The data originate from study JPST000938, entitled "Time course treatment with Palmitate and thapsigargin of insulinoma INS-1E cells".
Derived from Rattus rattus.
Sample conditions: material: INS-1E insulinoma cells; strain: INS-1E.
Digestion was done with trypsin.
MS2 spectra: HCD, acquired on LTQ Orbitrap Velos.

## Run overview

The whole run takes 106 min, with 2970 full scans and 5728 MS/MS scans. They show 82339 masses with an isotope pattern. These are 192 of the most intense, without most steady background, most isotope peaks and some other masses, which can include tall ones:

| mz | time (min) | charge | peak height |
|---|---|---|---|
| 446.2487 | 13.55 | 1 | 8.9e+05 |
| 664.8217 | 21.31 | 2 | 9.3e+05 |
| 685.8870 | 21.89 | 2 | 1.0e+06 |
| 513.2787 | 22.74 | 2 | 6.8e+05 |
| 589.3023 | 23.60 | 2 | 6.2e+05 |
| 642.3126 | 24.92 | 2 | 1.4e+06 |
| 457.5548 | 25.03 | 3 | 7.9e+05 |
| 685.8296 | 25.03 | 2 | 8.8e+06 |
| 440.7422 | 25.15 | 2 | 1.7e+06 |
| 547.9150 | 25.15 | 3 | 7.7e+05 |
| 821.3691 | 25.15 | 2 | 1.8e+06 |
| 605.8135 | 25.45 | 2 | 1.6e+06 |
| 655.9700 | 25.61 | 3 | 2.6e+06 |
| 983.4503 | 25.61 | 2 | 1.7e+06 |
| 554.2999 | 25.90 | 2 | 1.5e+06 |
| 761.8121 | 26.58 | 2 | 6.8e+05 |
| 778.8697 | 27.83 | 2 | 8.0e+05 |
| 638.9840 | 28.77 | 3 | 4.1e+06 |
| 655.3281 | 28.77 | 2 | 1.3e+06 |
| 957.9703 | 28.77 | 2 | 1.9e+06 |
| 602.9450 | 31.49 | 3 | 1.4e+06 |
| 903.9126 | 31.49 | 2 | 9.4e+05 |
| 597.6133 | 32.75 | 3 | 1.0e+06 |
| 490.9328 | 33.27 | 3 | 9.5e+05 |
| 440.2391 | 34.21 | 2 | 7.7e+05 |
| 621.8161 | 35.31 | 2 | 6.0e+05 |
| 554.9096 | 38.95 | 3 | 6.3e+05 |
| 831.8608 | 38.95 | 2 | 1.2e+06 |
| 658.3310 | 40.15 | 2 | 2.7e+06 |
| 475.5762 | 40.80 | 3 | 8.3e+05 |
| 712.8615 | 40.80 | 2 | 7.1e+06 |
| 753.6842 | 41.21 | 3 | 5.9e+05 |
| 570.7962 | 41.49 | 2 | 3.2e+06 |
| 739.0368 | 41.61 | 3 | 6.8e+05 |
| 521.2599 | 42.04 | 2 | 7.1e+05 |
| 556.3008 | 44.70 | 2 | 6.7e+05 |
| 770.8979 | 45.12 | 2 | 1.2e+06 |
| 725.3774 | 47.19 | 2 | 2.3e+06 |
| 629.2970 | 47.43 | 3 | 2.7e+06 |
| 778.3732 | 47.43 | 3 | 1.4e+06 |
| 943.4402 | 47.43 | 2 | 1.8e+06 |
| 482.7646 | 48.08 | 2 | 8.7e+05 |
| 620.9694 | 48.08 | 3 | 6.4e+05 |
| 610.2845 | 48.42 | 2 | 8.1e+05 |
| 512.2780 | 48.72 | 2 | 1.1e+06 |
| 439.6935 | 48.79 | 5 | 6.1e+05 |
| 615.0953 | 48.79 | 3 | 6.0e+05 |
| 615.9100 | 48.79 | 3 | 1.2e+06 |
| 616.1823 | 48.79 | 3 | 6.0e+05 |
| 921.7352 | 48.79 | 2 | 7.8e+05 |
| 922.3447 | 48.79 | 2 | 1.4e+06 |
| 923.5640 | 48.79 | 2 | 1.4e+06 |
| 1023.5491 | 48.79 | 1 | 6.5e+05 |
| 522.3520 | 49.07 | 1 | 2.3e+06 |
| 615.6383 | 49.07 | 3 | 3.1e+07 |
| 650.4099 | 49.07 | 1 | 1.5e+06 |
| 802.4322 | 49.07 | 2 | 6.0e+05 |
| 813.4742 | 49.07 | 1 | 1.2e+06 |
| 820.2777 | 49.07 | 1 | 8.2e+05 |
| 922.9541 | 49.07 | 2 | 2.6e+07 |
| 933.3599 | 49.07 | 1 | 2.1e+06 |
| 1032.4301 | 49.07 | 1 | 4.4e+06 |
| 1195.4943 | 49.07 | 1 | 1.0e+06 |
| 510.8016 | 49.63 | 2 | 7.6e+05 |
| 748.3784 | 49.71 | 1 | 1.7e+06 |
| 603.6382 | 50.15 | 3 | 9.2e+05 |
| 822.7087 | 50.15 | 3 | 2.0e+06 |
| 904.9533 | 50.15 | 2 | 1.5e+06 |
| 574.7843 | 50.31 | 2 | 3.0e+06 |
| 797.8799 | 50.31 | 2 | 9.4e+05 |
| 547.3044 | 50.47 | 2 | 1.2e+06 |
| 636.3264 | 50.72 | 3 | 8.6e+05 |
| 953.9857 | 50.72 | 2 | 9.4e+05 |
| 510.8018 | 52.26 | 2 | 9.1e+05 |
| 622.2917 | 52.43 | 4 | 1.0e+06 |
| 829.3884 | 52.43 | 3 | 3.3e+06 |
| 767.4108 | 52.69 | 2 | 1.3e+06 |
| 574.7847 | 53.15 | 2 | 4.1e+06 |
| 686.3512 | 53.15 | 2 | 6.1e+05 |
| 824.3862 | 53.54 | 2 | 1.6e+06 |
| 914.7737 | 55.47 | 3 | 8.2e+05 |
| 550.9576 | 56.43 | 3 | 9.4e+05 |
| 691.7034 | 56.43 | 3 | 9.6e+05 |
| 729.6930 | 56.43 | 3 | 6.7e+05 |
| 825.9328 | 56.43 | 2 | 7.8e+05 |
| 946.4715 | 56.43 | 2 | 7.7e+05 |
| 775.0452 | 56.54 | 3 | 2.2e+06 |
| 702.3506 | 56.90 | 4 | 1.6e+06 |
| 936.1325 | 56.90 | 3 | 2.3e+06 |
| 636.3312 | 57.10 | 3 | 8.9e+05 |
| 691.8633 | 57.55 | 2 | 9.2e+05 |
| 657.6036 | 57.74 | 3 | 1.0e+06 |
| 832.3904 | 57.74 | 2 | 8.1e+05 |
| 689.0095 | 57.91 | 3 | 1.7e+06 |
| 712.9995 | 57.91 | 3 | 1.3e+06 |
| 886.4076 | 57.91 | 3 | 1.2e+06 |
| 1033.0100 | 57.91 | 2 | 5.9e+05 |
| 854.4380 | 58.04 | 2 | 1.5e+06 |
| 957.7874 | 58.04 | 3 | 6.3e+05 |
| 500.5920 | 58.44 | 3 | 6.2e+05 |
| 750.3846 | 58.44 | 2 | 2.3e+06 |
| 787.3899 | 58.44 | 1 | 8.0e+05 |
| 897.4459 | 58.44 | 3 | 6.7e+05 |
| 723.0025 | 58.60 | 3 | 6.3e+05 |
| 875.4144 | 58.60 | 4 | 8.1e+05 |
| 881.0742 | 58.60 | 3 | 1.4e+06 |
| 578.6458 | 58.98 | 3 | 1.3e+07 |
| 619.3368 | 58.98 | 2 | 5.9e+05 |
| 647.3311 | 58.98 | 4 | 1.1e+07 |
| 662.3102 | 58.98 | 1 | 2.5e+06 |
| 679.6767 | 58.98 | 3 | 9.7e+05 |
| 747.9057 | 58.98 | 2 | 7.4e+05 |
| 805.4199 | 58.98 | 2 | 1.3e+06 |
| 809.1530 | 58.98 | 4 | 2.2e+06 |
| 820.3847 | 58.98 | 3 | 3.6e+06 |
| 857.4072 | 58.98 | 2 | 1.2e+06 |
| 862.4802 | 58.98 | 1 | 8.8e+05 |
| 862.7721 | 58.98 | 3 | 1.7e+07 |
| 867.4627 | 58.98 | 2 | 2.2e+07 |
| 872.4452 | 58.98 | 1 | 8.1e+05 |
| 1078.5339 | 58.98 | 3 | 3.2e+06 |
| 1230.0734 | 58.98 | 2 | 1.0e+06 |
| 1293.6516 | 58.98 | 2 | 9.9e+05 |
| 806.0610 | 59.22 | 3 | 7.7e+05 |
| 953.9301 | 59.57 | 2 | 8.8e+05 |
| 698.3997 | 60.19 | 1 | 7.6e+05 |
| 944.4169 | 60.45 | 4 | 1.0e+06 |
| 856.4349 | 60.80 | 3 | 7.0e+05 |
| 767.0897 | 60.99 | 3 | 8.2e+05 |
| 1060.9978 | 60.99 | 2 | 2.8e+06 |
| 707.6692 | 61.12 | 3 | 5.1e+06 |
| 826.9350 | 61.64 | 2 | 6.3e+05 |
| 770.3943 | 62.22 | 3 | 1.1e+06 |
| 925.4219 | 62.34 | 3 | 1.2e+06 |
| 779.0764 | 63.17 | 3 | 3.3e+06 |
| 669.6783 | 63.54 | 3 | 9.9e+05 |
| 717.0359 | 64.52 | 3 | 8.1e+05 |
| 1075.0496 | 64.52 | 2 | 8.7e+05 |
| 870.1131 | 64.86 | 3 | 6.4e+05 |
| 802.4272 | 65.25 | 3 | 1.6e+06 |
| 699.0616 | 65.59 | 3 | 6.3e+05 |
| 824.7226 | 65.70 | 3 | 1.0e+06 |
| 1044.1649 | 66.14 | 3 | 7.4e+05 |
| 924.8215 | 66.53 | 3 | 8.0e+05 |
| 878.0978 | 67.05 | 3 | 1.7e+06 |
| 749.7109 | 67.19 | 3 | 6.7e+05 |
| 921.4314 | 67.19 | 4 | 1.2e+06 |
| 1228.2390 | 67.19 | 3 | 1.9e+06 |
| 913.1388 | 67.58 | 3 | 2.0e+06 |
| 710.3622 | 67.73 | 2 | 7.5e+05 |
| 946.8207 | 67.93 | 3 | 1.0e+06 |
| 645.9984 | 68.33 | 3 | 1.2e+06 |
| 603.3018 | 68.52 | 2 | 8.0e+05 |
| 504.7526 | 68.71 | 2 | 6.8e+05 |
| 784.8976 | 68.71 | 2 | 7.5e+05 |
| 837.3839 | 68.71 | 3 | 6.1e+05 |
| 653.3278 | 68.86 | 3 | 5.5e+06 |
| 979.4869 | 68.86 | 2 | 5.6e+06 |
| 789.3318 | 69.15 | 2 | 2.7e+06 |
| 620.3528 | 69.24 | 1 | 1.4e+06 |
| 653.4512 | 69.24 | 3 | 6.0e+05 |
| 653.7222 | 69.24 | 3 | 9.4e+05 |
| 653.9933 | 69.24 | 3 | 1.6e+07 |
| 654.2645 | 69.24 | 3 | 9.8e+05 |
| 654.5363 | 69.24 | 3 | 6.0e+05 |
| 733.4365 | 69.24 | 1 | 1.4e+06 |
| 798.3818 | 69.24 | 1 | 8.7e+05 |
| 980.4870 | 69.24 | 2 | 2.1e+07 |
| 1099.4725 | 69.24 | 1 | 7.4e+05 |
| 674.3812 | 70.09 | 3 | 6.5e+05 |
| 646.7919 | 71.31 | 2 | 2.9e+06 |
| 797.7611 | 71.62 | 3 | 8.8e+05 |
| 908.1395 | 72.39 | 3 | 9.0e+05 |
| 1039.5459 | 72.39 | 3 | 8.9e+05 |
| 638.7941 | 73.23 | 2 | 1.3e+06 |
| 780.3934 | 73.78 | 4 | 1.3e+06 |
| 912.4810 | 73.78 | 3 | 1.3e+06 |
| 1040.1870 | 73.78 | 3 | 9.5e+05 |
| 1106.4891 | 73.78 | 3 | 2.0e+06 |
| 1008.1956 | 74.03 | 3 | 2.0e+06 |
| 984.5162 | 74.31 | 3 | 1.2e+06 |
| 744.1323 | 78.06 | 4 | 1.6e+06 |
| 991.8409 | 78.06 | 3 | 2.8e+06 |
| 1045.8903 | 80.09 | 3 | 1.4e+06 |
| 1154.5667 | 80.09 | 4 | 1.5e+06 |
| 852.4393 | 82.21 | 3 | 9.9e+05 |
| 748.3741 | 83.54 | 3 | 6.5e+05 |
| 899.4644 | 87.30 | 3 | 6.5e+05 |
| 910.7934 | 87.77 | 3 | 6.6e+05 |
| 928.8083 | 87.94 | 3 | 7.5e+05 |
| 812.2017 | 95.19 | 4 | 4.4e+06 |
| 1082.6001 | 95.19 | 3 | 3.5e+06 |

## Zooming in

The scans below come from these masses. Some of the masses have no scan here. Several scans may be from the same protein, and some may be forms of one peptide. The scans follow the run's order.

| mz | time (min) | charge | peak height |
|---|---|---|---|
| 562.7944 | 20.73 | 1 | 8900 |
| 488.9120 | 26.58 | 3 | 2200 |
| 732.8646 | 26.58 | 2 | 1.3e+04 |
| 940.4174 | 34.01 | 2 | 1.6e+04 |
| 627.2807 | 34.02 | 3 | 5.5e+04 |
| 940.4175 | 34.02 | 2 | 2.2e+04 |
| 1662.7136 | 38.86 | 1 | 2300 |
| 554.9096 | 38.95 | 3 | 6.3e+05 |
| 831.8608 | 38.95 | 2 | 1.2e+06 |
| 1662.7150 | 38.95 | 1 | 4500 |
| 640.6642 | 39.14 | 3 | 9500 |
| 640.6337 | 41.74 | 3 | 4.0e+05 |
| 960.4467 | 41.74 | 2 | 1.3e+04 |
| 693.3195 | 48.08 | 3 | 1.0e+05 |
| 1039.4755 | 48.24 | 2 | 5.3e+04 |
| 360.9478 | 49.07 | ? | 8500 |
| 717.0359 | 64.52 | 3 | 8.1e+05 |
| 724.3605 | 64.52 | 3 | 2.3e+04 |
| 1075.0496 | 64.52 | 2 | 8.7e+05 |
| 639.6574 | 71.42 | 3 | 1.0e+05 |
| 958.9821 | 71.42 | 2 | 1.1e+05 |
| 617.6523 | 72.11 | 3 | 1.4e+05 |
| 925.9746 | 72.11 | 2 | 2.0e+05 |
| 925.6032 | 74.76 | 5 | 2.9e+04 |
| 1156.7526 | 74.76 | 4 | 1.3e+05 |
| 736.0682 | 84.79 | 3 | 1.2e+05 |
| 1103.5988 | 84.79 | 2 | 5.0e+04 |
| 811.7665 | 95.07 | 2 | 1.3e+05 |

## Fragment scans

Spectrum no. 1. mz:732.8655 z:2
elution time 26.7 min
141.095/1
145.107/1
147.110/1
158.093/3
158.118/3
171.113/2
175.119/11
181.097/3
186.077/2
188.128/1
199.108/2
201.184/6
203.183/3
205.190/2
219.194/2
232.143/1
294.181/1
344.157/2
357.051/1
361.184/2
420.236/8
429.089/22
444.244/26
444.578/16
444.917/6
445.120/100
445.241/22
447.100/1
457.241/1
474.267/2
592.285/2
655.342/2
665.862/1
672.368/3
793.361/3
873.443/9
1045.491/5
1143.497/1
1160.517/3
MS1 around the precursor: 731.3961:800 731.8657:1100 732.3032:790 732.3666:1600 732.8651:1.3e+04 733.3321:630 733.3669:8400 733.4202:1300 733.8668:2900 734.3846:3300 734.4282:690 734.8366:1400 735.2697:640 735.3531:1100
Assignments:
mz,ion
175.119,y1 +R
361.184,y3 +GE
474.267,y4 +L
672.368,y6 +PT
873.443,y8 +SN
1045.491,y10 +GD
420.236,b1 +(+304.21)-D
592.285,b3 +GD
793.361,b5 +SN
158.093,y1-NH3
344.157,y3-NH3
457.241,y4-NH3
655.342,y6-NH3
Peptide: (+304.21)-DGDSNPTLGER (high)
Source protein: Huntingtin (Htt, P51111, Rattus norvegicus)

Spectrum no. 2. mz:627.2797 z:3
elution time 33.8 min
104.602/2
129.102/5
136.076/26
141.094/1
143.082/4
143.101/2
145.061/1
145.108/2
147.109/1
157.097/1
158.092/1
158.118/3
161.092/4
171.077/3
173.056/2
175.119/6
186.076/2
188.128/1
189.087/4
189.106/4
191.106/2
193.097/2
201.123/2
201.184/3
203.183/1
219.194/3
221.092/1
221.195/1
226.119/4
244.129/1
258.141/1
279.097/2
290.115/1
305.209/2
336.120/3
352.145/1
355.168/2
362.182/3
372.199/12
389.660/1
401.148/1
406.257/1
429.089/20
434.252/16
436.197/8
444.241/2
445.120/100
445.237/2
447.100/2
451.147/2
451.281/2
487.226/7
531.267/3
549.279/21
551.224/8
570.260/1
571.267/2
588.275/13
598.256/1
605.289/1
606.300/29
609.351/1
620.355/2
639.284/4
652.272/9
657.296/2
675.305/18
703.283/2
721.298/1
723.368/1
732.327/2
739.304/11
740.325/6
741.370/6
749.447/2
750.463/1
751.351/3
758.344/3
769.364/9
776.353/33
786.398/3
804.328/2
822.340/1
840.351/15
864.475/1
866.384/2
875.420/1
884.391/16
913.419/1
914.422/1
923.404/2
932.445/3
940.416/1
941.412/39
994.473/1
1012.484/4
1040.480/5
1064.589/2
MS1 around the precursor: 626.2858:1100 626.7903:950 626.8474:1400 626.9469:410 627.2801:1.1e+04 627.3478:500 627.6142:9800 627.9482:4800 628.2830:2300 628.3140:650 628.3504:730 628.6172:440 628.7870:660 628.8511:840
Assignments:
mz,ion
175.119,y1 +R
436.197,y3 +NM(+15.99)
551.224,y4 +D
652.272,y5 +T
739.304,y6 +S
840.351,y7 +T
434.252,b1 +(+304.21)-E
549.279,b2 +D
606.300,b3 +G
769.364,b4 +Y
884.391,b5 +D
941.412,b6 +G
1040.480,b7 +V
158.092,y1-NH3
372.199,y3-CH4SO
487.226,y4-CH4SO
588.275,y5-CH4SO
675.305,y6-CH4SO
721.298,y6-H2O
776.353,y7-CH4SO
822.340,y7-H2O
875.420,y8-CH4SO
932.445,y9-CH4SO
531.267,b2-H2O
751.351,b4-H2O
866.384,b5-H2O
923.404,b6-H2O
406.257,a1
741.370,a4
913.419,a6
1012.484,a7
940.416,precursor++
129.102,internal GV-CO
145.061,internal DG-CO
157.097,internal GV
161.092,internal TS-CO
171.077,internal TS-H2O
173.056,internal DG
189.087,internal TS
193.097,internal GY-CO
201.123,internal VT
221.092,internal GY
258.141,internal GVT
279.097,internal YD
336.120,internal DGY
451.147,internal DGYD
136.076,Imm-Y
305.209,cleaved tag
Peptide: (+304.21)-EDGYDGVTSTDNM(+15.99)R (high)
Source protein: Transmembrane protein 106B (Tmem106b, Q6AYA5, Rattus norvegicus)

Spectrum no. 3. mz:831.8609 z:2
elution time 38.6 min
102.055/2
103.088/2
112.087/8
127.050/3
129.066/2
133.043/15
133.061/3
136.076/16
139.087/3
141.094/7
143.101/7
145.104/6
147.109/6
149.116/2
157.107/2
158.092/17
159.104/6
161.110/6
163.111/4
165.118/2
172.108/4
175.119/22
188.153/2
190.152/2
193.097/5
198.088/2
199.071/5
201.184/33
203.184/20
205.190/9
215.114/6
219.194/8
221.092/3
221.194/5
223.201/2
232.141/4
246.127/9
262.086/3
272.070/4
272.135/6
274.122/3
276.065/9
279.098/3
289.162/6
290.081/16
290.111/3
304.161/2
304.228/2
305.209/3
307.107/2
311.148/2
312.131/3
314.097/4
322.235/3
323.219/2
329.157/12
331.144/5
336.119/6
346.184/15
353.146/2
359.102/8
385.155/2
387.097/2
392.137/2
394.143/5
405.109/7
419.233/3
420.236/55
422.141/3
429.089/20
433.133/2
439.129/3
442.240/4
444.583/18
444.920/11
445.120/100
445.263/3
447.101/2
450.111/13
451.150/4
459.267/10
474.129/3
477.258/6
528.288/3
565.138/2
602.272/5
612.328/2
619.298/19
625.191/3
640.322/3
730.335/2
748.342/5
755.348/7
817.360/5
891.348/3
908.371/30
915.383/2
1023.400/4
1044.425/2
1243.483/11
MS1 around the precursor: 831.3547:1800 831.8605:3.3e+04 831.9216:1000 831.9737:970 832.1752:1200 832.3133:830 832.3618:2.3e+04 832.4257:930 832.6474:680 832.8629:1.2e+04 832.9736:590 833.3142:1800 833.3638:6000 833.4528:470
Assignments:
mz,ion
175.119,y1 +R
232.141,y2 +G
289.162,y3 +G
346.184,y4 +G
459.267,y5 +L
619.298,y6 +C(+57.02)
748.342,y7 +E
908.371,y8 +C(+57.02)
1023.400,y9 +D
1243.483,y11 +GY
420.236,b1 +(+304.21)-N(+0.98)
477.258,b2 +G
640.322,b3 +Y
755.348,b4 +D
915.383,b5 +C(+57.02)
1044.425,b6 +E
157.107,y1-H2O
158.092,y1-NH3
215.114,y2-NH3
272.135,y3-NH3
329.157,y4-NH3
442.240,y5-NH3
602.272,y6-NH3
730.335,y7-H2O
891.348,y8-NH3
612.328,a3
331.144,internal C(+57.02)LG
336.119,internal GYD
387.097,internal DC(+57.02)E-H2O
405.109,internal DC(+57.02)E
439.129,internal YDC(+57.02)
450.111,internal C(+57.02)EC(+57.02)
565.138,internal DC(+57.02)EC(+57.02)
102.055,Imm-E
112.087,Imm-R-NH3
133.043,Imm-C(cam)
136.076,Imm-Y
305.209,cleaved tag
Peptide: (+304.21)-N(+0.98)GYDC(+57.02)EC(+57.02)LGGGR (high)
Source protein: 14 kDa phosphohistidine phosphatase (Phpt1, A6JT83, Rattus norvegicus)

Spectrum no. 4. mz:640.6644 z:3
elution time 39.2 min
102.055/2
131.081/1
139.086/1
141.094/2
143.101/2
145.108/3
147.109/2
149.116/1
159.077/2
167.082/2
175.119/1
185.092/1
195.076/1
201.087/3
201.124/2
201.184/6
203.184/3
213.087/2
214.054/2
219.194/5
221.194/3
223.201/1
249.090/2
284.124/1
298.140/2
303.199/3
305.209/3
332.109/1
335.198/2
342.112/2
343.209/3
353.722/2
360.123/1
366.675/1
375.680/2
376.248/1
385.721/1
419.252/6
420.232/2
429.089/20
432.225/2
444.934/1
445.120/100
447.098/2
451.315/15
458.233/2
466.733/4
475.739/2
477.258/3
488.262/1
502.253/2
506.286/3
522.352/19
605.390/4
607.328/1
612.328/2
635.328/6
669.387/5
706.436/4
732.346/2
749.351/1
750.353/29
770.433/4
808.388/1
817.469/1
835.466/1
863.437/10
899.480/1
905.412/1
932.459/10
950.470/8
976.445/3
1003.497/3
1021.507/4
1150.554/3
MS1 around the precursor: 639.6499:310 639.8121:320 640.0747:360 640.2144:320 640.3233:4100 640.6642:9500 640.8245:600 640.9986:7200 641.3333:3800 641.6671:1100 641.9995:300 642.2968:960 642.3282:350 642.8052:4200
Assignments:
mz,ion
451.315,y1 +K(+304.21)
522.352,y2 +A
669.387,y3 +M(+15.99)
335.198,y3++
770.433,y4 +T
385.721,y4++
899.480,y5 +E
419.252,b1 +(+304.21)-N
506.286,b2 +S
635.328,b3 +E
750.353,b4 +D
863.437,b5 +L
950.470,b6 +S
1021.507,b7 +A
1150.554,b8 +E
605.390,y3-CH4SO
303.199,y3-CH4SO++
706.436,y4-CH4SO
353.722,y4-CH4SO++
732.346,b4-H2O
932.459,b6-H2O
1003.497,b7-H2O
607.328,a3
332.109,internal SED
102.055,Imm-E
305.209,cleaved tag
Peptide: (+304.21)-NSEDLSAETM(+15.99)AK(+304.21) (high)
Source protein: Protein phosphatase methylesterase 1 (Ppme1, Q4FZT2, Rattus norvegicus)

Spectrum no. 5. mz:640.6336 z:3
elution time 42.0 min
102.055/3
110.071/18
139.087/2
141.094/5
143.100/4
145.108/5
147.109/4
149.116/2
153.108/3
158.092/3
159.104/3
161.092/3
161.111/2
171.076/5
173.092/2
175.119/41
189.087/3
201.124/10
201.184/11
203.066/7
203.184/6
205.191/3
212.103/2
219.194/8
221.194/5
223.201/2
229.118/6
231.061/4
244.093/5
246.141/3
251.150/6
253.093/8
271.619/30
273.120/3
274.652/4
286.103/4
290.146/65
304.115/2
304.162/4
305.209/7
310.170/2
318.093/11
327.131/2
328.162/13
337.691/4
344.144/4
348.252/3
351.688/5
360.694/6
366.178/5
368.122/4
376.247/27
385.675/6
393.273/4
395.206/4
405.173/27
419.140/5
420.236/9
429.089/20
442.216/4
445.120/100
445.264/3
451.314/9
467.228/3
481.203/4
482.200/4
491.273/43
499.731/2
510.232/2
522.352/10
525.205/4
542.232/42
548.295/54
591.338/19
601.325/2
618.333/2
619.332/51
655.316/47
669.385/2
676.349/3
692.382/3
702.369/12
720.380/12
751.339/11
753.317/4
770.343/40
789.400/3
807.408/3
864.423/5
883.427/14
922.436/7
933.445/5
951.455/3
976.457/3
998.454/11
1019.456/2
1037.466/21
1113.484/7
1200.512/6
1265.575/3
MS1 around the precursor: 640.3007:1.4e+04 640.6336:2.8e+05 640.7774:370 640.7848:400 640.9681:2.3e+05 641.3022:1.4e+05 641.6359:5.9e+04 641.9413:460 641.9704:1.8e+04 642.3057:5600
Assignments:
mz,ion
175.119,y1 +R
290.146,y2 +D
405.173,y3 +D
542.232,y4 +H
271.619,y4++
655.316,y5 +L
328.162,y5++
770.343,y6 +D
385.675,y6++
883.427,y7 +L
442.216,y7++
998.454,y8 +D
499.731,y8++
1113.484,y9 +D
1200.512,y10 +S
376.247,b1 +(+304.21)-A
491.273,b2 +D
548.295,b3 +G
619.332,b4 +A
720.380,b5 +T
807.408,b6 +S
922.436,b7 +D
1037.466,b8 +D
1265.575,b10 +LD
158.092,y1-NH3
273.120,y2-NH3
525.205,y4-NH3
753.317,y6-NH3
601.325,b4-H2O
702.369,b5-H2O
789.400,b6-H2O
1019.456,b8-H2O
348.252,a1
591.338,a4
692.382,a5
161.092,internal TS-CO
171.076,internal TS-H2O
173.092,internal AT
189.087,internal TS
201.124,internal DL-CO
203.066,internal SD
229.118,internal DL
231.061,internal DD
244.093,internal DGA
251.150,internal LH
253.093,internal HD
286.103,internal TSD-H2O
304.115,internal TSD
318.093,internal SDD
344.144,internal DDL
366.178,internal DLH
368.122,internal HDD
419.140,internal TSDD
481.203,internal DLHD
110.071,Imm-H
305.209,cleaved tag
Peptide: (+304.21)-ADGATSDDLDLHDDR (high)
Source protein: Tight junction protein ZO-1 (Tjp1, A0A0G2K2P5, Rattus norvegicus)

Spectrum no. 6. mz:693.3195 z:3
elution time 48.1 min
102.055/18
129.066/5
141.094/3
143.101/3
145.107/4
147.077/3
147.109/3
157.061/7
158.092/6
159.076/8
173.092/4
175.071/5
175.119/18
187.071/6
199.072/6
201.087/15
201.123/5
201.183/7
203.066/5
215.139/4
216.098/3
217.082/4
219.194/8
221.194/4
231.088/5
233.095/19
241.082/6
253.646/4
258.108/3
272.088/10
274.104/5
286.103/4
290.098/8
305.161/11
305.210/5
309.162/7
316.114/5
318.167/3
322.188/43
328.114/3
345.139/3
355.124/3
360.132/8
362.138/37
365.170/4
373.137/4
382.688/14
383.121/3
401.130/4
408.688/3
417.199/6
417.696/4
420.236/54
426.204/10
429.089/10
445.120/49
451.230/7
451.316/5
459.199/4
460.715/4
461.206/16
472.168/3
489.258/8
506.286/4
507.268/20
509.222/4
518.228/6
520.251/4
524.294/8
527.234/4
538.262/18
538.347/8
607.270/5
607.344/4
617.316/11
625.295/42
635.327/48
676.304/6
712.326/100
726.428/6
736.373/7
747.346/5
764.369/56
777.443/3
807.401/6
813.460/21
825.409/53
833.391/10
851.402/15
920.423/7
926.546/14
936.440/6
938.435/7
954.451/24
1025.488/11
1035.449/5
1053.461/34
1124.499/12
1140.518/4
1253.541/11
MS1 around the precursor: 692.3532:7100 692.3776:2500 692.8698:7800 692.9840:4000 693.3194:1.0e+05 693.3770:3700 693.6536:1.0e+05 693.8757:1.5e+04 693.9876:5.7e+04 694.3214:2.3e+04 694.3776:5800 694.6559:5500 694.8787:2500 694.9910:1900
Assignments:
mz,ion
175.119,y1 +R
322.188,y2 +F
451.230,y3 +E
538.262,y4 +S
625.295,y5 +S
712.326,y6 +S
825.409,y7 +L
954.451,y8 +E
1025.488,y9 +A
1140.518,y10 +D
420.236,b1 +(+304.21)-D
507.268,b2 +S
635.327,b3 +Q
764.369,b4 +E
851.402,b5 +S
938.435,b6 +S
1053.461,b7 +D
1124.499,b8 +A
1253.541,b9 +E
158.092,y1-NH3
305.161,y2-NH3
520.251,y4-H2O
807.401,y7-H2O
936.440,y8-H2O
489.258,b2-H2O
617.316,b3-H2O
747.346,b4-NH3
833.391,b5-H2O
920.423,b6-H2O
1035.449,b7-H2O
736.373,a4
147.077,internal SS-CO
157.061,internal SS-H2O
159.076,internal DA-CO
173.092,internal AE-CO
175.071,internal SS
187.071,internal DA
199.072,internal ES-H2O
201.087,internal AE
201.123,internal LS
203.066,internal SD
216.098,internal SQ
217.082,internal ES
258.108,internal QE
272.088,internal SSD-H2O
274.104,internal SDA
290.098,internal SSD
316.114,internal DAE
345.139,internal SQE
417.199,internal ELSS
102.055,Imm-E
305.210,cleaved tag
Peptide: (+304.21)-DSQESSDAELSSSEFR (high)
Source protein: Chromosome alignment-maintaining phosphoprotein 1 (Champ1, A6IWF8, Rattus norvegicus)

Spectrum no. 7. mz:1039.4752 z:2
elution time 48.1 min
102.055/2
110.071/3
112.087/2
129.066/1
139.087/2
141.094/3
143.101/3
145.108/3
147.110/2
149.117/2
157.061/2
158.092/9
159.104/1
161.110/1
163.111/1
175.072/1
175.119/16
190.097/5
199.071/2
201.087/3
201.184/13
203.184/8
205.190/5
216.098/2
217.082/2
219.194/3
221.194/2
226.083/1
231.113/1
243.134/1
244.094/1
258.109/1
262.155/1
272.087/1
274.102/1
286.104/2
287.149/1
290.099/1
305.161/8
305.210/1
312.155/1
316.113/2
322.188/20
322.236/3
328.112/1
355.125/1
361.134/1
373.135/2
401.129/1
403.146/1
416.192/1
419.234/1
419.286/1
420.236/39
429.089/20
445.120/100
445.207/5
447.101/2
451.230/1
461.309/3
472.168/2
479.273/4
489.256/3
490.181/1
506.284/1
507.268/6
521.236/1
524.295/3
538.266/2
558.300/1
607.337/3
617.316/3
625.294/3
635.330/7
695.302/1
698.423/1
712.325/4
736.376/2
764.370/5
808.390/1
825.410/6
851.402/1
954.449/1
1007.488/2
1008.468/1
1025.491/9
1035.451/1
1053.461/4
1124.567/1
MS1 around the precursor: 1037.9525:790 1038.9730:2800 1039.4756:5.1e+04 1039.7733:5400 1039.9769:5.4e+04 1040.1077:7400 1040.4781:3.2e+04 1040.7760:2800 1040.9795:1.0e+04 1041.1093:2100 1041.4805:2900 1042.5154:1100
The same neutral mass as scan 6, in a different charge state and at about the same time. The peaks in common include that scan's y2, y3, y4, y5, y6, y7, y8 and y9.
Assignments:
mz,ion
175.119,y1 +R
322.188,y2 +F
451.230,y3 +E
538.266,y4 +S
625.294,y5 +S
712.325,y6 +S
825.410,y7 +L
954.449,y8 +E
1025.491,y9 +A
420.236,b1 +(+304.21)-D
507.268,b2 +S
635.330,b3 +Q
764.370,b4 +E
851.402,b5 +S
1053.461,b7 +SD
158.092,y1-NH3
305.161,y2-NH3
521.236,y4-NH3
695.302,y6-NH3
808.390,y7-NH3
1007.488,y9-H2O
1008.468,y9-NH3
489.256,b2-H2O
617.316,b3-H2O
1035.451,b7-H2O
479.273,a2
607.337,a3
736.376,a4
272.087,internal SSD-H2O
274.102,internal SDA
290.099,internal SSD
316.113,internal DAE
361.134,internal SSDA
403.146,internal SDAE
102.055,Imm-E
112.087,Imm-R-NH3
305.210,cleaved tag
Peptide: (+304.21)-DSQESSDAELSSSEFR (high)
Source protein: Chromosome alignment-maintaining phosphoprotein 1 (Champ1, A6IWF8, Rattus norvegicus)

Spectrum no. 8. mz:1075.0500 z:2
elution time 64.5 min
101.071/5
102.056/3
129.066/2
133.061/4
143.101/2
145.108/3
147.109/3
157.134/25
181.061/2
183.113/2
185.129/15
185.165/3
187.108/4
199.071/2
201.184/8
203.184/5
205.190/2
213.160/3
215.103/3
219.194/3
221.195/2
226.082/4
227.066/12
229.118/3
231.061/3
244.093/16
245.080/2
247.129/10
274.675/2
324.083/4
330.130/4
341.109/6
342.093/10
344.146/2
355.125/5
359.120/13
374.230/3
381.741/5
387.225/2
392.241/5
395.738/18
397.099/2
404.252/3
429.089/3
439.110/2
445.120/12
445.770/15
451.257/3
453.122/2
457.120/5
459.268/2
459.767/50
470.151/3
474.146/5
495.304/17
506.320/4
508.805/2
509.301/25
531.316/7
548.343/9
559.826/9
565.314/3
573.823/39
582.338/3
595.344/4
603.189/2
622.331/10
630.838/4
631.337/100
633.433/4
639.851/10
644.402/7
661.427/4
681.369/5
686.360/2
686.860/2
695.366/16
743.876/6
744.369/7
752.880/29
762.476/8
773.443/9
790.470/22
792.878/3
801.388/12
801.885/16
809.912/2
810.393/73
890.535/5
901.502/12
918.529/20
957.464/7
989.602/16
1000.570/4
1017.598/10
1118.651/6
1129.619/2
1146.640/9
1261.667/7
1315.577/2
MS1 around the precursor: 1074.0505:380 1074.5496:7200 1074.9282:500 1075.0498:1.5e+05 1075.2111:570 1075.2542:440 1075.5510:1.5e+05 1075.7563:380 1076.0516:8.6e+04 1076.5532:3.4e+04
Assignments:
mz,ion
247.129,y2 +LD
392.241,b1 +(+304.21)-S
548.343,b2 +R
661.427,b3 +L
790.470,b4 +E
918.529,b5 +Q
1017.598,b6 +V
1146.640,b7 +E
1261.667,b8 +D
631.337,b8++
695.366,b9++ +Q
752.880,b10++ +D
810.393,b11++ +D
229.118,y2-H2O
531.316,b2-NH3
644.402,b3-NH3
773.443,b4-NH3
901.502,b5-NH3
1000.570,b6-NH3
1129.619,b7-NH3
622.331,b8-H2O++
686.360,b9-H2O++
686.860,b9-NH3++
743.876,b10-H2O++
744.369,b10-NH3++
801.388,b11-H2O++
801.885,b11-NH3++
633.433,a3
762.476,a4
890.535,a5
989.602,a6
1118.651,a7
157.134,internal IA-CO
185.129,internal IA
185.165,internal VI-CO
187.108,internal DV-CO
213.160,internal VI
215.103,internal DV
227.066,internal ED-H2O
231.061,internal DD
244.093,internal DQ
245.080,internal ED
330.130,internal DDV
344.146,internal VED
359.120,internal DQD
474.146,internal DQDD
101.071,Imm-Q
102.056,Imm-E
Peptide: (+304.21)-SRLEQVEDQDDVIALD (high)
Source protein: SUMO-activating enzyme subunit 2 (Uba2, B1WC32, Rattus norvegicus)

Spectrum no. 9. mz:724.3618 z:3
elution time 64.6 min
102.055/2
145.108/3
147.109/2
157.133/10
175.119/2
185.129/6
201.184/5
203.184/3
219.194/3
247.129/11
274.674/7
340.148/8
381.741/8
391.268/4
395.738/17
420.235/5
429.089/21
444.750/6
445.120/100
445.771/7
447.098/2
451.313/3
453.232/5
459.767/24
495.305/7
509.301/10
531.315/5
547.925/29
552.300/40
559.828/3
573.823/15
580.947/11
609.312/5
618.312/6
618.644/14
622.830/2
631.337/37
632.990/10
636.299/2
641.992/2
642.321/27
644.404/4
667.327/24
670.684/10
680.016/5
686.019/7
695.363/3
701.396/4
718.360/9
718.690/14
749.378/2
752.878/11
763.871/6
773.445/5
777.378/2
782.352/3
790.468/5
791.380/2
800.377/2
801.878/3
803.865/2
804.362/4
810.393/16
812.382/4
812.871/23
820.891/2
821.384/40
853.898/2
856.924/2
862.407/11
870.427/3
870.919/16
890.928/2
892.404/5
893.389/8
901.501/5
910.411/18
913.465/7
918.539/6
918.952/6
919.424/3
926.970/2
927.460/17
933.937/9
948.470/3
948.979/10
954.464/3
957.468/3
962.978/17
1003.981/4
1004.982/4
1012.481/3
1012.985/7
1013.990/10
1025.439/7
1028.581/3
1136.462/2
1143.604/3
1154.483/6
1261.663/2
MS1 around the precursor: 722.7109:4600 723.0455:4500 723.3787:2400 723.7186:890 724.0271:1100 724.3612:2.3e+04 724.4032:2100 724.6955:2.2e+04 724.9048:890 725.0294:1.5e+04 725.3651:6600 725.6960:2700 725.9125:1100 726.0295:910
Compared with scan 8, this peptide measures about 21.98 Da heavier. Shared peaks include that scan's b4, b5, b8, b8++, b9++, b10++ and y2. Moved by the same mass, divided by the ion's charge: that scan's b11++ to 821.384.
Assignments:
mz,ion
247.129,y2 +LD
667.327,y6
782.352,y7 +D
910.411,y8 +Q
1025.439,y9 +D
1154.483,y10 +E
274.674,b2++ +(+304.21)-SR
790.468,b4 +LE
395.738,b4++
918.539,b5 +Q
459.767,b5++
509.301,b6++ +V
573.823,b7++ +E
1261.663,b8 +D
631.337,b8++
695.363,b9++ +Q
752.878,b10++ +D
821.384,b11++ +D(+21.98)
870.919,b12++ +V
927.460,b13++ +I
962.978,b14++ +A
892.404,y8-H2O
893.389,y8-NH3
1136.462,y10-H2O
531.315,b2-NH3
644.404,b3-NH3
773.445,b4-NH3
901.501,b5-NH3
622.830,b8-NH3++
812.382,b11-H2O++
812.871,b11-NH3++
862.407,b12-NH3++
918.952,b13-NH3++
954.464,b14-NH3++
718.360,precursor-H2O+++
718.690,precursor-NH3+++
157.133,internal IA-CO
185.129,internal IA
102.055,Imm-E
Peptide: (+304.21)-SRLEQVEDQDDVIALD plus a sodium ion in place of a proton (+21.982 Da), site not determined (fairly high)
Source protein: SUMO-activating enzyme subunit 2 (Uba2, B1WC32, Rattus norvegicus)

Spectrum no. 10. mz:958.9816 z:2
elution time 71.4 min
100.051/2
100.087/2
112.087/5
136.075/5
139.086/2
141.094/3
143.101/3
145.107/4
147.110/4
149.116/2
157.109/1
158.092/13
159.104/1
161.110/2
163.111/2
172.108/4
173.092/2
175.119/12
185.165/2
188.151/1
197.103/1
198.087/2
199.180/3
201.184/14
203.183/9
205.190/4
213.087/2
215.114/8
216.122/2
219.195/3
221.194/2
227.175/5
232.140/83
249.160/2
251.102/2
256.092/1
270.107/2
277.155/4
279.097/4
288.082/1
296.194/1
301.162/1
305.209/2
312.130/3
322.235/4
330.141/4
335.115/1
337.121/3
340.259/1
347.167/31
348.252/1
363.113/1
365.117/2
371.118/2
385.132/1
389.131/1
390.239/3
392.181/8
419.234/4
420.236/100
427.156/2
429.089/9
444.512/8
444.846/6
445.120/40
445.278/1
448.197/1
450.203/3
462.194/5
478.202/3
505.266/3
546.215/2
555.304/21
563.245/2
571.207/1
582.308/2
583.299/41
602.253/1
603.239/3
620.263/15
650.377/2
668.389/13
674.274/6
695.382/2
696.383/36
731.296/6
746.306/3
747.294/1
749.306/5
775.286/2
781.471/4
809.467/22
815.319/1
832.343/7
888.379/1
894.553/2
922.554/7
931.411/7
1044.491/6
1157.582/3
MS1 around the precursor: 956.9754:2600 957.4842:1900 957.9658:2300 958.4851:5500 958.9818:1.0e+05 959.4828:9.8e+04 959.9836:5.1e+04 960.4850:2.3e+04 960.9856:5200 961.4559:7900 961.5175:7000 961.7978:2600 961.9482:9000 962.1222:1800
Assignments:
mz,ion
175.119,y1 +R
232.140,y2 +G
347.167,y3 +D
462.194,y4 +D
563.245,y5 +T
620.263,y6 +G
749.306,y7 +E
420.236,b1 +(+304.21)-D
583.299,b2 +Y
696.383,b3 +L
809.467,b4 +L
922.554,b5 +L
157.109,y1-H2O
158.092,y1-NH3
215.114,y2-NH3
330.141,y3-NH3
546.215,y5-NH3
602.253,y6-H2O
603.239,y6-NH3
731.296,y7-H2O
832.343,y8-CH4SO
931.411,y9-CH4SO
1044.491,y10-CH4SO
1157.582,y11-CH4SO
555.304,a2
668.389,a3
781.471,a4
894.553,a5
199.180,internal LL-CO
227.175,internal LL
249.160,internal YL-CO
277.155,internal YL
288.082,internal DDG
340.259,internal LLL
389.131,internal GTDD
390.239,internal YLL
112.087,Imm-R-NH3
136.075,Imm-Y
305.209,cleaved tag
Peptide: (+304.21)-DYLLLVM(+15.99)EGTDDGR (high)
Source protein: Adipocyte plasma membrane-associated protein (Apmap, Q7TP48, Rattus norvegicus)

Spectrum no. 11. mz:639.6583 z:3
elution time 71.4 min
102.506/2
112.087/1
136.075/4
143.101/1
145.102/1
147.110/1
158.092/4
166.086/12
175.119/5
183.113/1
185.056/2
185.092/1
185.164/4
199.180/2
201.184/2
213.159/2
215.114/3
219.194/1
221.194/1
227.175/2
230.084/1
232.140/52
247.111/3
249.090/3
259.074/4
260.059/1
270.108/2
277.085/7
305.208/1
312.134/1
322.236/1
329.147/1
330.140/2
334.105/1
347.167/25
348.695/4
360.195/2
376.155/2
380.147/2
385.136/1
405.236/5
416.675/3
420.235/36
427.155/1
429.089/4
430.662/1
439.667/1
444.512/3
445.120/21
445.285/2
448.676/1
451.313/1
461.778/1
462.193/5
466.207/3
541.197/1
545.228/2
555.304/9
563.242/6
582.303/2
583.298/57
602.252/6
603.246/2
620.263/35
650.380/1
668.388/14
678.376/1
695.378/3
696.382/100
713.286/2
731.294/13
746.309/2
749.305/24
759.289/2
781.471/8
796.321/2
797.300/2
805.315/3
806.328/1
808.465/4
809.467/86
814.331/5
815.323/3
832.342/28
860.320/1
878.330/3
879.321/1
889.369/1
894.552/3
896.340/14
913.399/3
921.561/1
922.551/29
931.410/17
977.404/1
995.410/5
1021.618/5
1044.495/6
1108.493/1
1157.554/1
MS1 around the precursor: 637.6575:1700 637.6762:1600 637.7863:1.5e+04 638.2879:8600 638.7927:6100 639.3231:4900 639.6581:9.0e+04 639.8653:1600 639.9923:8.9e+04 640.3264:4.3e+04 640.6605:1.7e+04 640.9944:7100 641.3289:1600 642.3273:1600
The same neutral mass as scan 10, at another charge and at about the same time. Recurring here: that scan's b5, y1, y2, y3, y4, y5, y6 and y7.
Assignments:
mz,ion
175.119,y1 +R
232.140,y2 +G
347.167,y3 +D
462.193,y4 +D
563.242,y5 +T
620.263,y6 +G
749.305,y7 +E
896.340,y8 +M(+15.99)
448.676,y8++
995.410,y9 +V
1108.493,y10 +L
420.235,b1 +(+304.21)-D
583.298,b2 +Y
696.382,b3 +L
809.467,b4 +L
922.551,b5 +L
1021.618,b6 +V
158.092,y1-NH3
215.114,y2-NH3
330.140,y3-NH3
545.228,y5-H2O
602.252,y6-H2O
731.294,y7-H2O
832.342,y8-CH4SO
878.330,y8-H2O
879.321,y8-NH3
416.675,y8-CH4SO++
439.667,y8-H2O++
931.410,y9-CH4SO
977.404,y9-H2O
1044.495,y10-CH4SO
678.376,b3-H2O
555.304,a2
668.388,a3
781.471,a4
894.552,a5
185.164,internal LV-CO
199.180,internal LL-CO
213.159,internal LV
227.175,internal LL
247.111,internal VM(+15.99)
249.090,internal M(+15.99)E-CO
259.074,internal M(+15.99)E-H2O
277.085,internal M(+15.99)E
334.105,internal M(+15.99)EG
360.195,internal LVM(+15.99)
376.155,internal VM(+15.99)E
112.087,Imm-R-NH3
136.075,Imm-Y
305.208,cleaved tag
603.246,y6-H2O isotope
Peptide: (+304.21)-DYLLLVM(+15.99)EGTDDGR (high)
Source protein: Adipocyte plasma membrane-associated protein (Apmap, Q7TP48, Rattus norvegicus)

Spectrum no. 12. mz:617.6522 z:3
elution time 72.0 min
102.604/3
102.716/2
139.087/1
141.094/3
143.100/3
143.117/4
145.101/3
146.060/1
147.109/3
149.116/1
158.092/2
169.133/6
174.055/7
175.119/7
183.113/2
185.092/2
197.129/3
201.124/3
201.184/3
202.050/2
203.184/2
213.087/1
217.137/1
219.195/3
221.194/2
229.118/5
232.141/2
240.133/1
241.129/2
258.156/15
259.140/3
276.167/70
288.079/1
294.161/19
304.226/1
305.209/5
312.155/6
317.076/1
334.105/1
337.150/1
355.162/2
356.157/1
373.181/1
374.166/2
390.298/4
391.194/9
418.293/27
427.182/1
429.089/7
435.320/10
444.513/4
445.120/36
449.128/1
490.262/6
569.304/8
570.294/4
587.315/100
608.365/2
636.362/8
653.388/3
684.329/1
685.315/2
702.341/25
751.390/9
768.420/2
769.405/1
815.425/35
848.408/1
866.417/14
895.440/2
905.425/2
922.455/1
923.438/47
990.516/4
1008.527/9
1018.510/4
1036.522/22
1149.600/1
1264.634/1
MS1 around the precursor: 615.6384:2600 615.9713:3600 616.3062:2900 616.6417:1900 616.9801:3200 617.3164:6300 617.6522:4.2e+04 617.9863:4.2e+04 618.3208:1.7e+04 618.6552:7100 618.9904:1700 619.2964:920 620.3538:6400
Assignments:
mz,ion
175.119,y1 +R
276.167,y2 +T
391.194,y3 +D
490.262,y4 +V
587.315,y5 +P
294.161,y5++
702.341,y6 +D
815.425,y7 +I
418.293,b1 +(+304.21)-L
636.362,b2 +W(+31.99)
751.390,b3 +D
866.417,b4 +D
923.438,b5 +G
1036.522,b6 +I
1149.600,b7 +I
1264.634,b8 +D
158.092,y1-NH3
258.156,y2-H2O
259.140,y2-NH3
373.181,y3-H2O
374.166,y3-NH3
569.304,y5-H2O
570.294,y5-NH3
684.329,y6-H2O
685.315,y6-NH3
848.408,b4-H2O
905.425,b5-H2O
1018.510,b6-H2O
390.298,a1
608.365,a2
895.440,a5
1008.527,a6
169.133,internal PV-CO
185.092,internal DP-CO
197.129,internal PV
201.124,internal ID-CO
213.087,internal DP
229.118,internal ID
288.079,internal DDG
312.155,internal DPV
334.105,internal W(+31.99)D
427.182,internal DPVD
449.128,internal W(+31.99)DD
305.209,cleaved tag
Peptide: (+304.21)-LW(+31.99)DDGIIDPVDTR (fairly high)
Source protein: Methylcrotonoyl-CoA carboxylase beta chain, mitochondrial (Mccc2, Q5XIT9, Rattus norvegicus)

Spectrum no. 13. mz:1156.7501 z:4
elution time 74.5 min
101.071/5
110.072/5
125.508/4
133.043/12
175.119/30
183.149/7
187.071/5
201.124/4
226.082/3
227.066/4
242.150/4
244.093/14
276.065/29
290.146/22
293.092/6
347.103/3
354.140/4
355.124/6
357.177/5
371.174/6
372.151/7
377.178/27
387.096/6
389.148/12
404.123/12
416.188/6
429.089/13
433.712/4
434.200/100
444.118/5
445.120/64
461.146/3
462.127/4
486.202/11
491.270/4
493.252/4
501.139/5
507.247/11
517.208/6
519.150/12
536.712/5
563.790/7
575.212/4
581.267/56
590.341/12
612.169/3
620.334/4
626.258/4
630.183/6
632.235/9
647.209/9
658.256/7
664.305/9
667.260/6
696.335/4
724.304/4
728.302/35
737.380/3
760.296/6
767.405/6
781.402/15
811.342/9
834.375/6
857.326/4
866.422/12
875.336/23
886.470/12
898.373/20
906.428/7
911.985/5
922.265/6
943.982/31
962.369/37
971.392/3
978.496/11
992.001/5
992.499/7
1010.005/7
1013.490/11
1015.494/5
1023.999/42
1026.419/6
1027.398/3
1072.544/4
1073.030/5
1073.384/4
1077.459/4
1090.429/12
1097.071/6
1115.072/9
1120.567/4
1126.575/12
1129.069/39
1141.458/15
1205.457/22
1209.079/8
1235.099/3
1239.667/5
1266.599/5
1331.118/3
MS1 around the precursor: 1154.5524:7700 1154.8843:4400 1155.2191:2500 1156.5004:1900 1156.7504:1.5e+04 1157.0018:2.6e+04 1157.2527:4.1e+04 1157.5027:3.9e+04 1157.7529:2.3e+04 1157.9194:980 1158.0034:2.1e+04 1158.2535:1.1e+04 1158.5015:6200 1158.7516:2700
Assignments:
mz,ion
175.119,y1 +R
290.146,y2 +D
377.178,y3 +S
434.200,y4 +G
581.267,y5 +F
875.336,y7 +MM(+31.99)
962.369,y8 +S
1090.429,y9 +Q
1205.457,y10 +D
667.260,y11++ +Q
590.341,b3 +(+304.21)-EGV
737.380,b4 +M(+15.99)
866.422,b5 +E
1013.490,b6 +F
1126.575,b7 +L
1239.667,b8 +L
781.402,b11++ +ANH
886.470,b13++ +PL
943.982,b14++ +D
1023.999,b15++ +C(+57.02)
1129.069,b17++ +PI
1209.079,b18++ +C(+57.02)
1266.599,b19++ +D
416.188,y4-H2O
857.326,y7-H2O
536.712,y9-H2O++
658.256,y11-H2O++
1015.494,b15-NH3++
187.071,internal GE
242.150,internal LQ
244.093,internal DQ
276.065,internal DC(+57.02)
347.103,internal GEC(+57.02)
357.177,internal DLQ
371.174,internal C(+57.02)PI
372.151,internal QDQ
389.148,internal LDC(+57.02)
404.123,internal C(+57.02)DQ
461.146,internal C(+57.02)DQG
462.127,internal GEC(+57.02)D
486.202,internal PLDC(+57.02)
517.208,internal IC(+57.02)DQ
696.335,internal PLDC(+57.02)PI
101.071,Imm-Q
110.072,Imm-H
133.043,Imm-C(cam)
Peptide: (+304.21)-EGVM(+15.99)EFLLANHPLDC(+57.02)PIC(+57.02)DQGGEC(+57.02)DLQDQSMM(+31.99)FGSDR (low) or (+304.21)-EGVM(+15.99)EFLLANHPLDC(+57.02)PIC(+57.02)DQGGEC(+57.02)DLQDQSM(+31.99)MFGSDR (very low)
The doubt is over which residue is modified.
Source protein: NADH-ubiquinone oxidoreductase 75 kDa subunit, mitochondrial (Ndufs1, Q66HF1, Rattus norvegicus)

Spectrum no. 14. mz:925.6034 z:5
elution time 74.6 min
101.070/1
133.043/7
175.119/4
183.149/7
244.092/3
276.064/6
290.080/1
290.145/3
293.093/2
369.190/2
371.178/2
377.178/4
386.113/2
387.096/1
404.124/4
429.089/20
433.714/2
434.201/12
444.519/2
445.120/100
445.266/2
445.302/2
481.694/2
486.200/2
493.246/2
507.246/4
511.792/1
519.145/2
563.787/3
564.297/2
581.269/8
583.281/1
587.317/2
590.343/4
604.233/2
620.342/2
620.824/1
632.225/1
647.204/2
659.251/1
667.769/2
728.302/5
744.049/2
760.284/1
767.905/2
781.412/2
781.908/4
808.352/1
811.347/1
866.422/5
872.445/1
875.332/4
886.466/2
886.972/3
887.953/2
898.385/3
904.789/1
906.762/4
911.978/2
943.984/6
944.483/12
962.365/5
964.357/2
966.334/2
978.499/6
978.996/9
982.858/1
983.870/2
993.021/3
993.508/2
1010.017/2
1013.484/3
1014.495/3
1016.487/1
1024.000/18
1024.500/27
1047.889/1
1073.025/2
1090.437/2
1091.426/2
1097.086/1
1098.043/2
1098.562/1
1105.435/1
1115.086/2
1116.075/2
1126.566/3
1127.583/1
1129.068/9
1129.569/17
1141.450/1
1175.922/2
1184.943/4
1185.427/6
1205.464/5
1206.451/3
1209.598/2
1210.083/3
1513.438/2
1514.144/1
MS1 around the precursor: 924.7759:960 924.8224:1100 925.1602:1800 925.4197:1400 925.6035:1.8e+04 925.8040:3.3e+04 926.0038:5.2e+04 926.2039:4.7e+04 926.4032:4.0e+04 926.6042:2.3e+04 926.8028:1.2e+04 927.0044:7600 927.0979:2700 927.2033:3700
Assignments:
mz,ion
175.119,y1 +R
290.145,y2 +D
377.178,y3 +S
434.201,y4 +G
581.269,y5 +F
875.332,y7 +M(+31.99)M
962.365,y8 +S
481.694,y8++
1090.437,y9 +Q
1205.464,y10 +D
982.858,y17++
1105.435,y28+++
590.343,b3 +(+304.21)-EGV
866.422,b5 +M(+15.99)E
1013.484,b6 +F
1126.566,b7 +L
781.412,b11++
886.466,b13++ +PL
943.984,b14++ +D
1024.000,b15++ +C(+57.02)
1129.068,b17++ +PI
1175.922,y20-NH3++
244.092,internal GGE
371.178,internal C(+57.02)PI
404.124,internal C(+57.02)DQ
486.200,internal PLDC(+57.02)
101.070,Imm-Q
133.043,Imm-C(cam)
781.908,b11++ isotope
886.972,b13++ isotope
944.483,b14++ isotope
1014.495,b6 isotope
1024.500,b15++ isotope
1091.426,y9 isotope
1127.583,b7 isotope
1129.569,b17++ isotope
1206.451,y10 isotope
Peptide: (+304.21)-EGVM(+15.99)EFLLANHPLDC(+57.02)PIC(+57.02)DQGGEC(+57.02)DLQDQSM(+31.99)MFGSDR (low) or (+304.21)-EGVM(+15.99)EFLLANHPLDC(+57.02)PIC(+57.02)DQGGEC(+57.02)DLQDQSMM(+31.99)FGSDR (low)
The doubt is over which residue is modified.
Source protein: NADH-ubiquinone oxidoreductase 75 kDa subunit, mitochondrial (Ndufs1, Q66HF1, Rattus norvegicus)

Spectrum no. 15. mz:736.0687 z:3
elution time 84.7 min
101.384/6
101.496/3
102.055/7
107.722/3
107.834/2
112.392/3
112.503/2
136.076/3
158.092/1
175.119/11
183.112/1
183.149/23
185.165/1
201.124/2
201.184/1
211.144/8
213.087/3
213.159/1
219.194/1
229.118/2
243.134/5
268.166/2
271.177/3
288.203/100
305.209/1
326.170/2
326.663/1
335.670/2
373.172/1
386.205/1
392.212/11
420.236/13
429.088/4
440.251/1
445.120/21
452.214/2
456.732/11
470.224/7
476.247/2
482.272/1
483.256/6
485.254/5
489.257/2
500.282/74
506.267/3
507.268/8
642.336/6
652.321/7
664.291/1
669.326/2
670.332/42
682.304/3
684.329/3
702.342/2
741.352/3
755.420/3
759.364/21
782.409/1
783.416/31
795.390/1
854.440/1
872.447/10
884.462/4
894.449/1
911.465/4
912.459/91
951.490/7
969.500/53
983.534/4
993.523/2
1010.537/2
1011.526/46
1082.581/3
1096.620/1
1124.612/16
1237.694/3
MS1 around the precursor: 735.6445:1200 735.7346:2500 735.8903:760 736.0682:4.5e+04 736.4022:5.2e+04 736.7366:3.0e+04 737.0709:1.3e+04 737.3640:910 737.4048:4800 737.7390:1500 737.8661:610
Assignments:
mz,ion
175.119,y1 +R
288.203,y2 +L
500.282,y4 +PD
702.342,y6 +SD
759.364,y7 +G
872.447,y8 +L
969.500,y9 +P
485.254,y9++
1082.581,y10 +L
420.236,b1 +(+304.21)-D
507.268,b2 +S
670.332,b3 +Y
783.416,b4 +I
912.459,b5 +E
1011.526,b6 +V
1124.612,b7 +L
1237.694,b8 +L
158.092,y1-NH3
271.177,y2-NH3
386.205,y3-NH3
482.272,y4-H2O
483.256,y4-NH3
684.329,y6-H2O
741.352,y7-H2O
854.440,y8-H2O
951.490,y9-H2O
476.247,y9-H2O++
489.257,b2-H2O
652.321,b3-H2O
894.449,b5-H2O
993.523,b6-H2O
642.336,a3
755.420,a4
884.462,a5
983.534,a6
1096.620,a7
183.149,internal LP-CO
185.165,internal VL-CO
201.124,internal EV-CO
211.144,internal LP
213.087,internal DP
213.159,internal VL
229.118,internal EV
243.134,internal IE
268.166,internal PLG
326.170,internal PDL
373.172,internal LGSD
470.224,internal PLGSD
102.055,Imm-E
136.076,Imm-Y
305.209,cleaved tag
Peptide: (+304.21)-DSYIEVLLPLGSDPDLR (high)
Source protein: Acyl-CoA thioesterase 9 (Acot9, F7ETS0, Rattus norvegicus)

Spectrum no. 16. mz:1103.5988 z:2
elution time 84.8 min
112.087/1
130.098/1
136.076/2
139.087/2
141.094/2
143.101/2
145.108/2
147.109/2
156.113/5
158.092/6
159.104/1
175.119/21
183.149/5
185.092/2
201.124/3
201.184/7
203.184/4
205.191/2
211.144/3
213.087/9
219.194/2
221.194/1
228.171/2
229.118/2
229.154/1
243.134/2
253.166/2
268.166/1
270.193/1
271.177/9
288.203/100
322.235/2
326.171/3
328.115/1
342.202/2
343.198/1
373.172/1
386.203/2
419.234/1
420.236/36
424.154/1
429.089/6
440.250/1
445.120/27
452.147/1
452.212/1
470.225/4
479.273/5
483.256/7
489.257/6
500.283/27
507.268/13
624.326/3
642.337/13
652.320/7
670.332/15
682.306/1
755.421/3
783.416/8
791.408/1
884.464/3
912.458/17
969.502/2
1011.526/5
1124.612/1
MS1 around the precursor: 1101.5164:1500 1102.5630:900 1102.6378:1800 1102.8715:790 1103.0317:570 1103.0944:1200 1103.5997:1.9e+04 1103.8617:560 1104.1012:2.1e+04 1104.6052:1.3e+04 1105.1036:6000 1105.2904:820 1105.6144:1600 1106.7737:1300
Same neutral mass as scan 15, in a different charge state and at about the same time. Recurring here: that scan's b4, b5, b6, b7, y1, y2, y4 and y9.
Assignments:
mz,ion
175.119,y1 +R
288.203,y2 +L
500.283,y4 +PD
969.502,y9
420.236,b1 +(+304.21)-D
507.268,b2 +S
670.332,b3 +Y
783.416,b4 +I
912.458,b5 +E
1011.526,b6 +V
1124.612,b7 +L
158.092,y1-NH3
270.193,y2-H2O
271.177,y2-NH3
386.203,y3-NH3
483.256,y4-NH3
489.257,b2-H2O
652.320,b3-H2O
479.273,a2
642.337,a3
755.421,a4
884.464,a5
183.149,internal LP-CO
185.092,internal DP-CO
201.124,internal EV-CO
211.144,internal LP
213.087,internal DP
229.118,internal EV
243.134,internal IE
268.166,internal PLG
326.171,internal PDL
328.115,internal DPD
342.202,internal IEV
373.172,internal LGSD
470.225,internal PLGSD
112.087,Imm-R-NH3
136.076,Imm-Y
Peptide: (+304.21)-DSYIEVLLPLGSDPDLR (high)
Source protein: Acyl-CoA thioesterase 9 (Acot9, F7ETS0, Rattus norvegicus)

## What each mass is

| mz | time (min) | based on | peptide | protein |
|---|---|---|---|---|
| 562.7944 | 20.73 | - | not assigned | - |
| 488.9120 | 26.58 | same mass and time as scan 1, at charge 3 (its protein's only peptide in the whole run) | (+304.21)-DGDSNPTLGER | Htt (rests on one peptide) |
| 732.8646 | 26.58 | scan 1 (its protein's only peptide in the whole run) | (+304.21)-DGDSNPTLGER | Htt (rests on one peptide) |
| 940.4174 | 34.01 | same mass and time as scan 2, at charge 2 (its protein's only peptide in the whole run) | (+304.21)-EDGYDGVTSTDNM(+15.99)R | Tmem106b (rests on one peptide) |
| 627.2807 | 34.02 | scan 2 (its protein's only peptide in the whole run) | (+304.21)-EDGYDGVTSTDNM(+15.99)R | Tmem106b (rests on one peptide) |
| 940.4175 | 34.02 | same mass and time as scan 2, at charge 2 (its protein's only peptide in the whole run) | (+304.21)-EDGYDGVTSTDNM(+15.99)R | Tmem106b (rests on one peptide) |
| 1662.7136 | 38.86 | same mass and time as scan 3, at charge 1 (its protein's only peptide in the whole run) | (+304.21)-N(+0.98)GYDC(+57.02)EC(+57.02)LGGGR | Phpt1 (rests on one peptide) |
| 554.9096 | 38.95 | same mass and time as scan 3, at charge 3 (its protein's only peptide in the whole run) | (+304.21)-N(+0.98)GYDC(+57.02)EC(+57.02)LGGGR | Phpt1 (rests on one peptide) |
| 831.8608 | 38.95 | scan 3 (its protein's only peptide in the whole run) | (+304.21)-N(+0.98)GYDC(+57.02)EC(+57.02)LGGGR | Phpt1 (rests on one peptide) |
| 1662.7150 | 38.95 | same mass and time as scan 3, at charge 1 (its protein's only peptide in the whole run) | (+304.21)-N(+0.98)GYDC(+57.02)EC(+57.02)LGGGR | Phpt1 (rests on one peptide) |
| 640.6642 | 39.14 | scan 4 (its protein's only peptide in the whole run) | (+304.21)-NSEDLSAETM(+15.99)AK(+304.21) | Ppme1 (rests on one peptide) |
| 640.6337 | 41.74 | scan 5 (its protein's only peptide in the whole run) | (+304.21)-ADGATSDDLDLHDDR | Tjp1 (rests on one peptide) |
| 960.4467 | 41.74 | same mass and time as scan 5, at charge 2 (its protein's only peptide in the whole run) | (+304.21)-ADGATSDDLDLHDDR | Tjp1 (rests on one peptide) |
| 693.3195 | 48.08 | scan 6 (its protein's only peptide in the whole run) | (+304.21)-DSQESSDAELSSSEFR | Champ1 (rests on one peptide) |
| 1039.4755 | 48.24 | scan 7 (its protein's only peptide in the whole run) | (+304.21)-DSQESSDAELSSSEFR | Champ1 (rests on one peptide) |
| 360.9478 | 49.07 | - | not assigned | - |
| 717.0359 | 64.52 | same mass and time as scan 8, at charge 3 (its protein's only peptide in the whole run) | (+304.21)-SRLEQVEDQDDVIALD | Uba2 (rests on one peptide) |
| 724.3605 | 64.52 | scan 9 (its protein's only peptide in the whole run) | (+304.21)-SRLEQVEDQDDVIALD with a sodium ion in place of a proton (+21.982 Da); the site is not settled | Uba2 (rests on one peptide) |
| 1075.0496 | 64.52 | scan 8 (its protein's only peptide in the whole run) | (+304.21)-SRLEQVEDQDDVIALD | Uba2 (rests on one peptide) |
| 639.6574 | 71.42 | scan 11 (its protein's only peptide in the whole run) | (+304.21)-DYLLLVM(+15.99)EGTDDGR | Apmap (rests on one peptide) |
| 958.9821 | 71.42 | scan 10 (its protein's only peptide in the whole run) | (+304.21)-DYLLLVM(+15.99)EGTDDGR | Apmap (rests on one peptide) |
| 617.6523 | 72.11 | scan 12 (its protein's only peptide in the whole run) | (+304.21)-LW(+31.99)DDGIIDPVDTR | Mccc2 (rests on one peptide) |
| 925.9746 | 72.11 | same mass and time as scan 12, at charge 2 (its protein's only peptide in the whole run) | (+304.21)-LW(+31.99)DDGIIDPVDTR | Mccc2 (rests on one peptide) |
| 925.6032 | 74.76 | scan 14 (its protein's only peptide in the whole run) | (+304.21)-EGVM(+15.99)EFLLANHPLDC(+57.02)PIC(+57.02)DQGGEC(+57.02)DLQDQSM(+31.99)MFGSDR (site uncertain) | Ndufs1 (rests on one peptide) |
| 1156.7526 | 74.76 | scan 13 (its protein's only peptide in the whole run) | (+304.21)-EGVM(+15.99)EFLLANHPLDC(+57.02)PIC(+57.02)DQGGEC(+57.02)DLQDQSMM(+31.99)FGSDR (site uncertain) | Ndufs1 (rests on one peptide) |
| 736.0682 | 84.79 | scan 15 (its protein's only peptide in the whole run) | (+304.21)-DSYIEVLLPLGSDPDLR | Acot9 (rests on one peptide) |
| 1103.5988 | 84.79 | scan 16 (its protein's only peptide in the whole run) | (+304.21)-DSYIEVLLPLGSDPDLR | Acot9 (rests on one peptide) |
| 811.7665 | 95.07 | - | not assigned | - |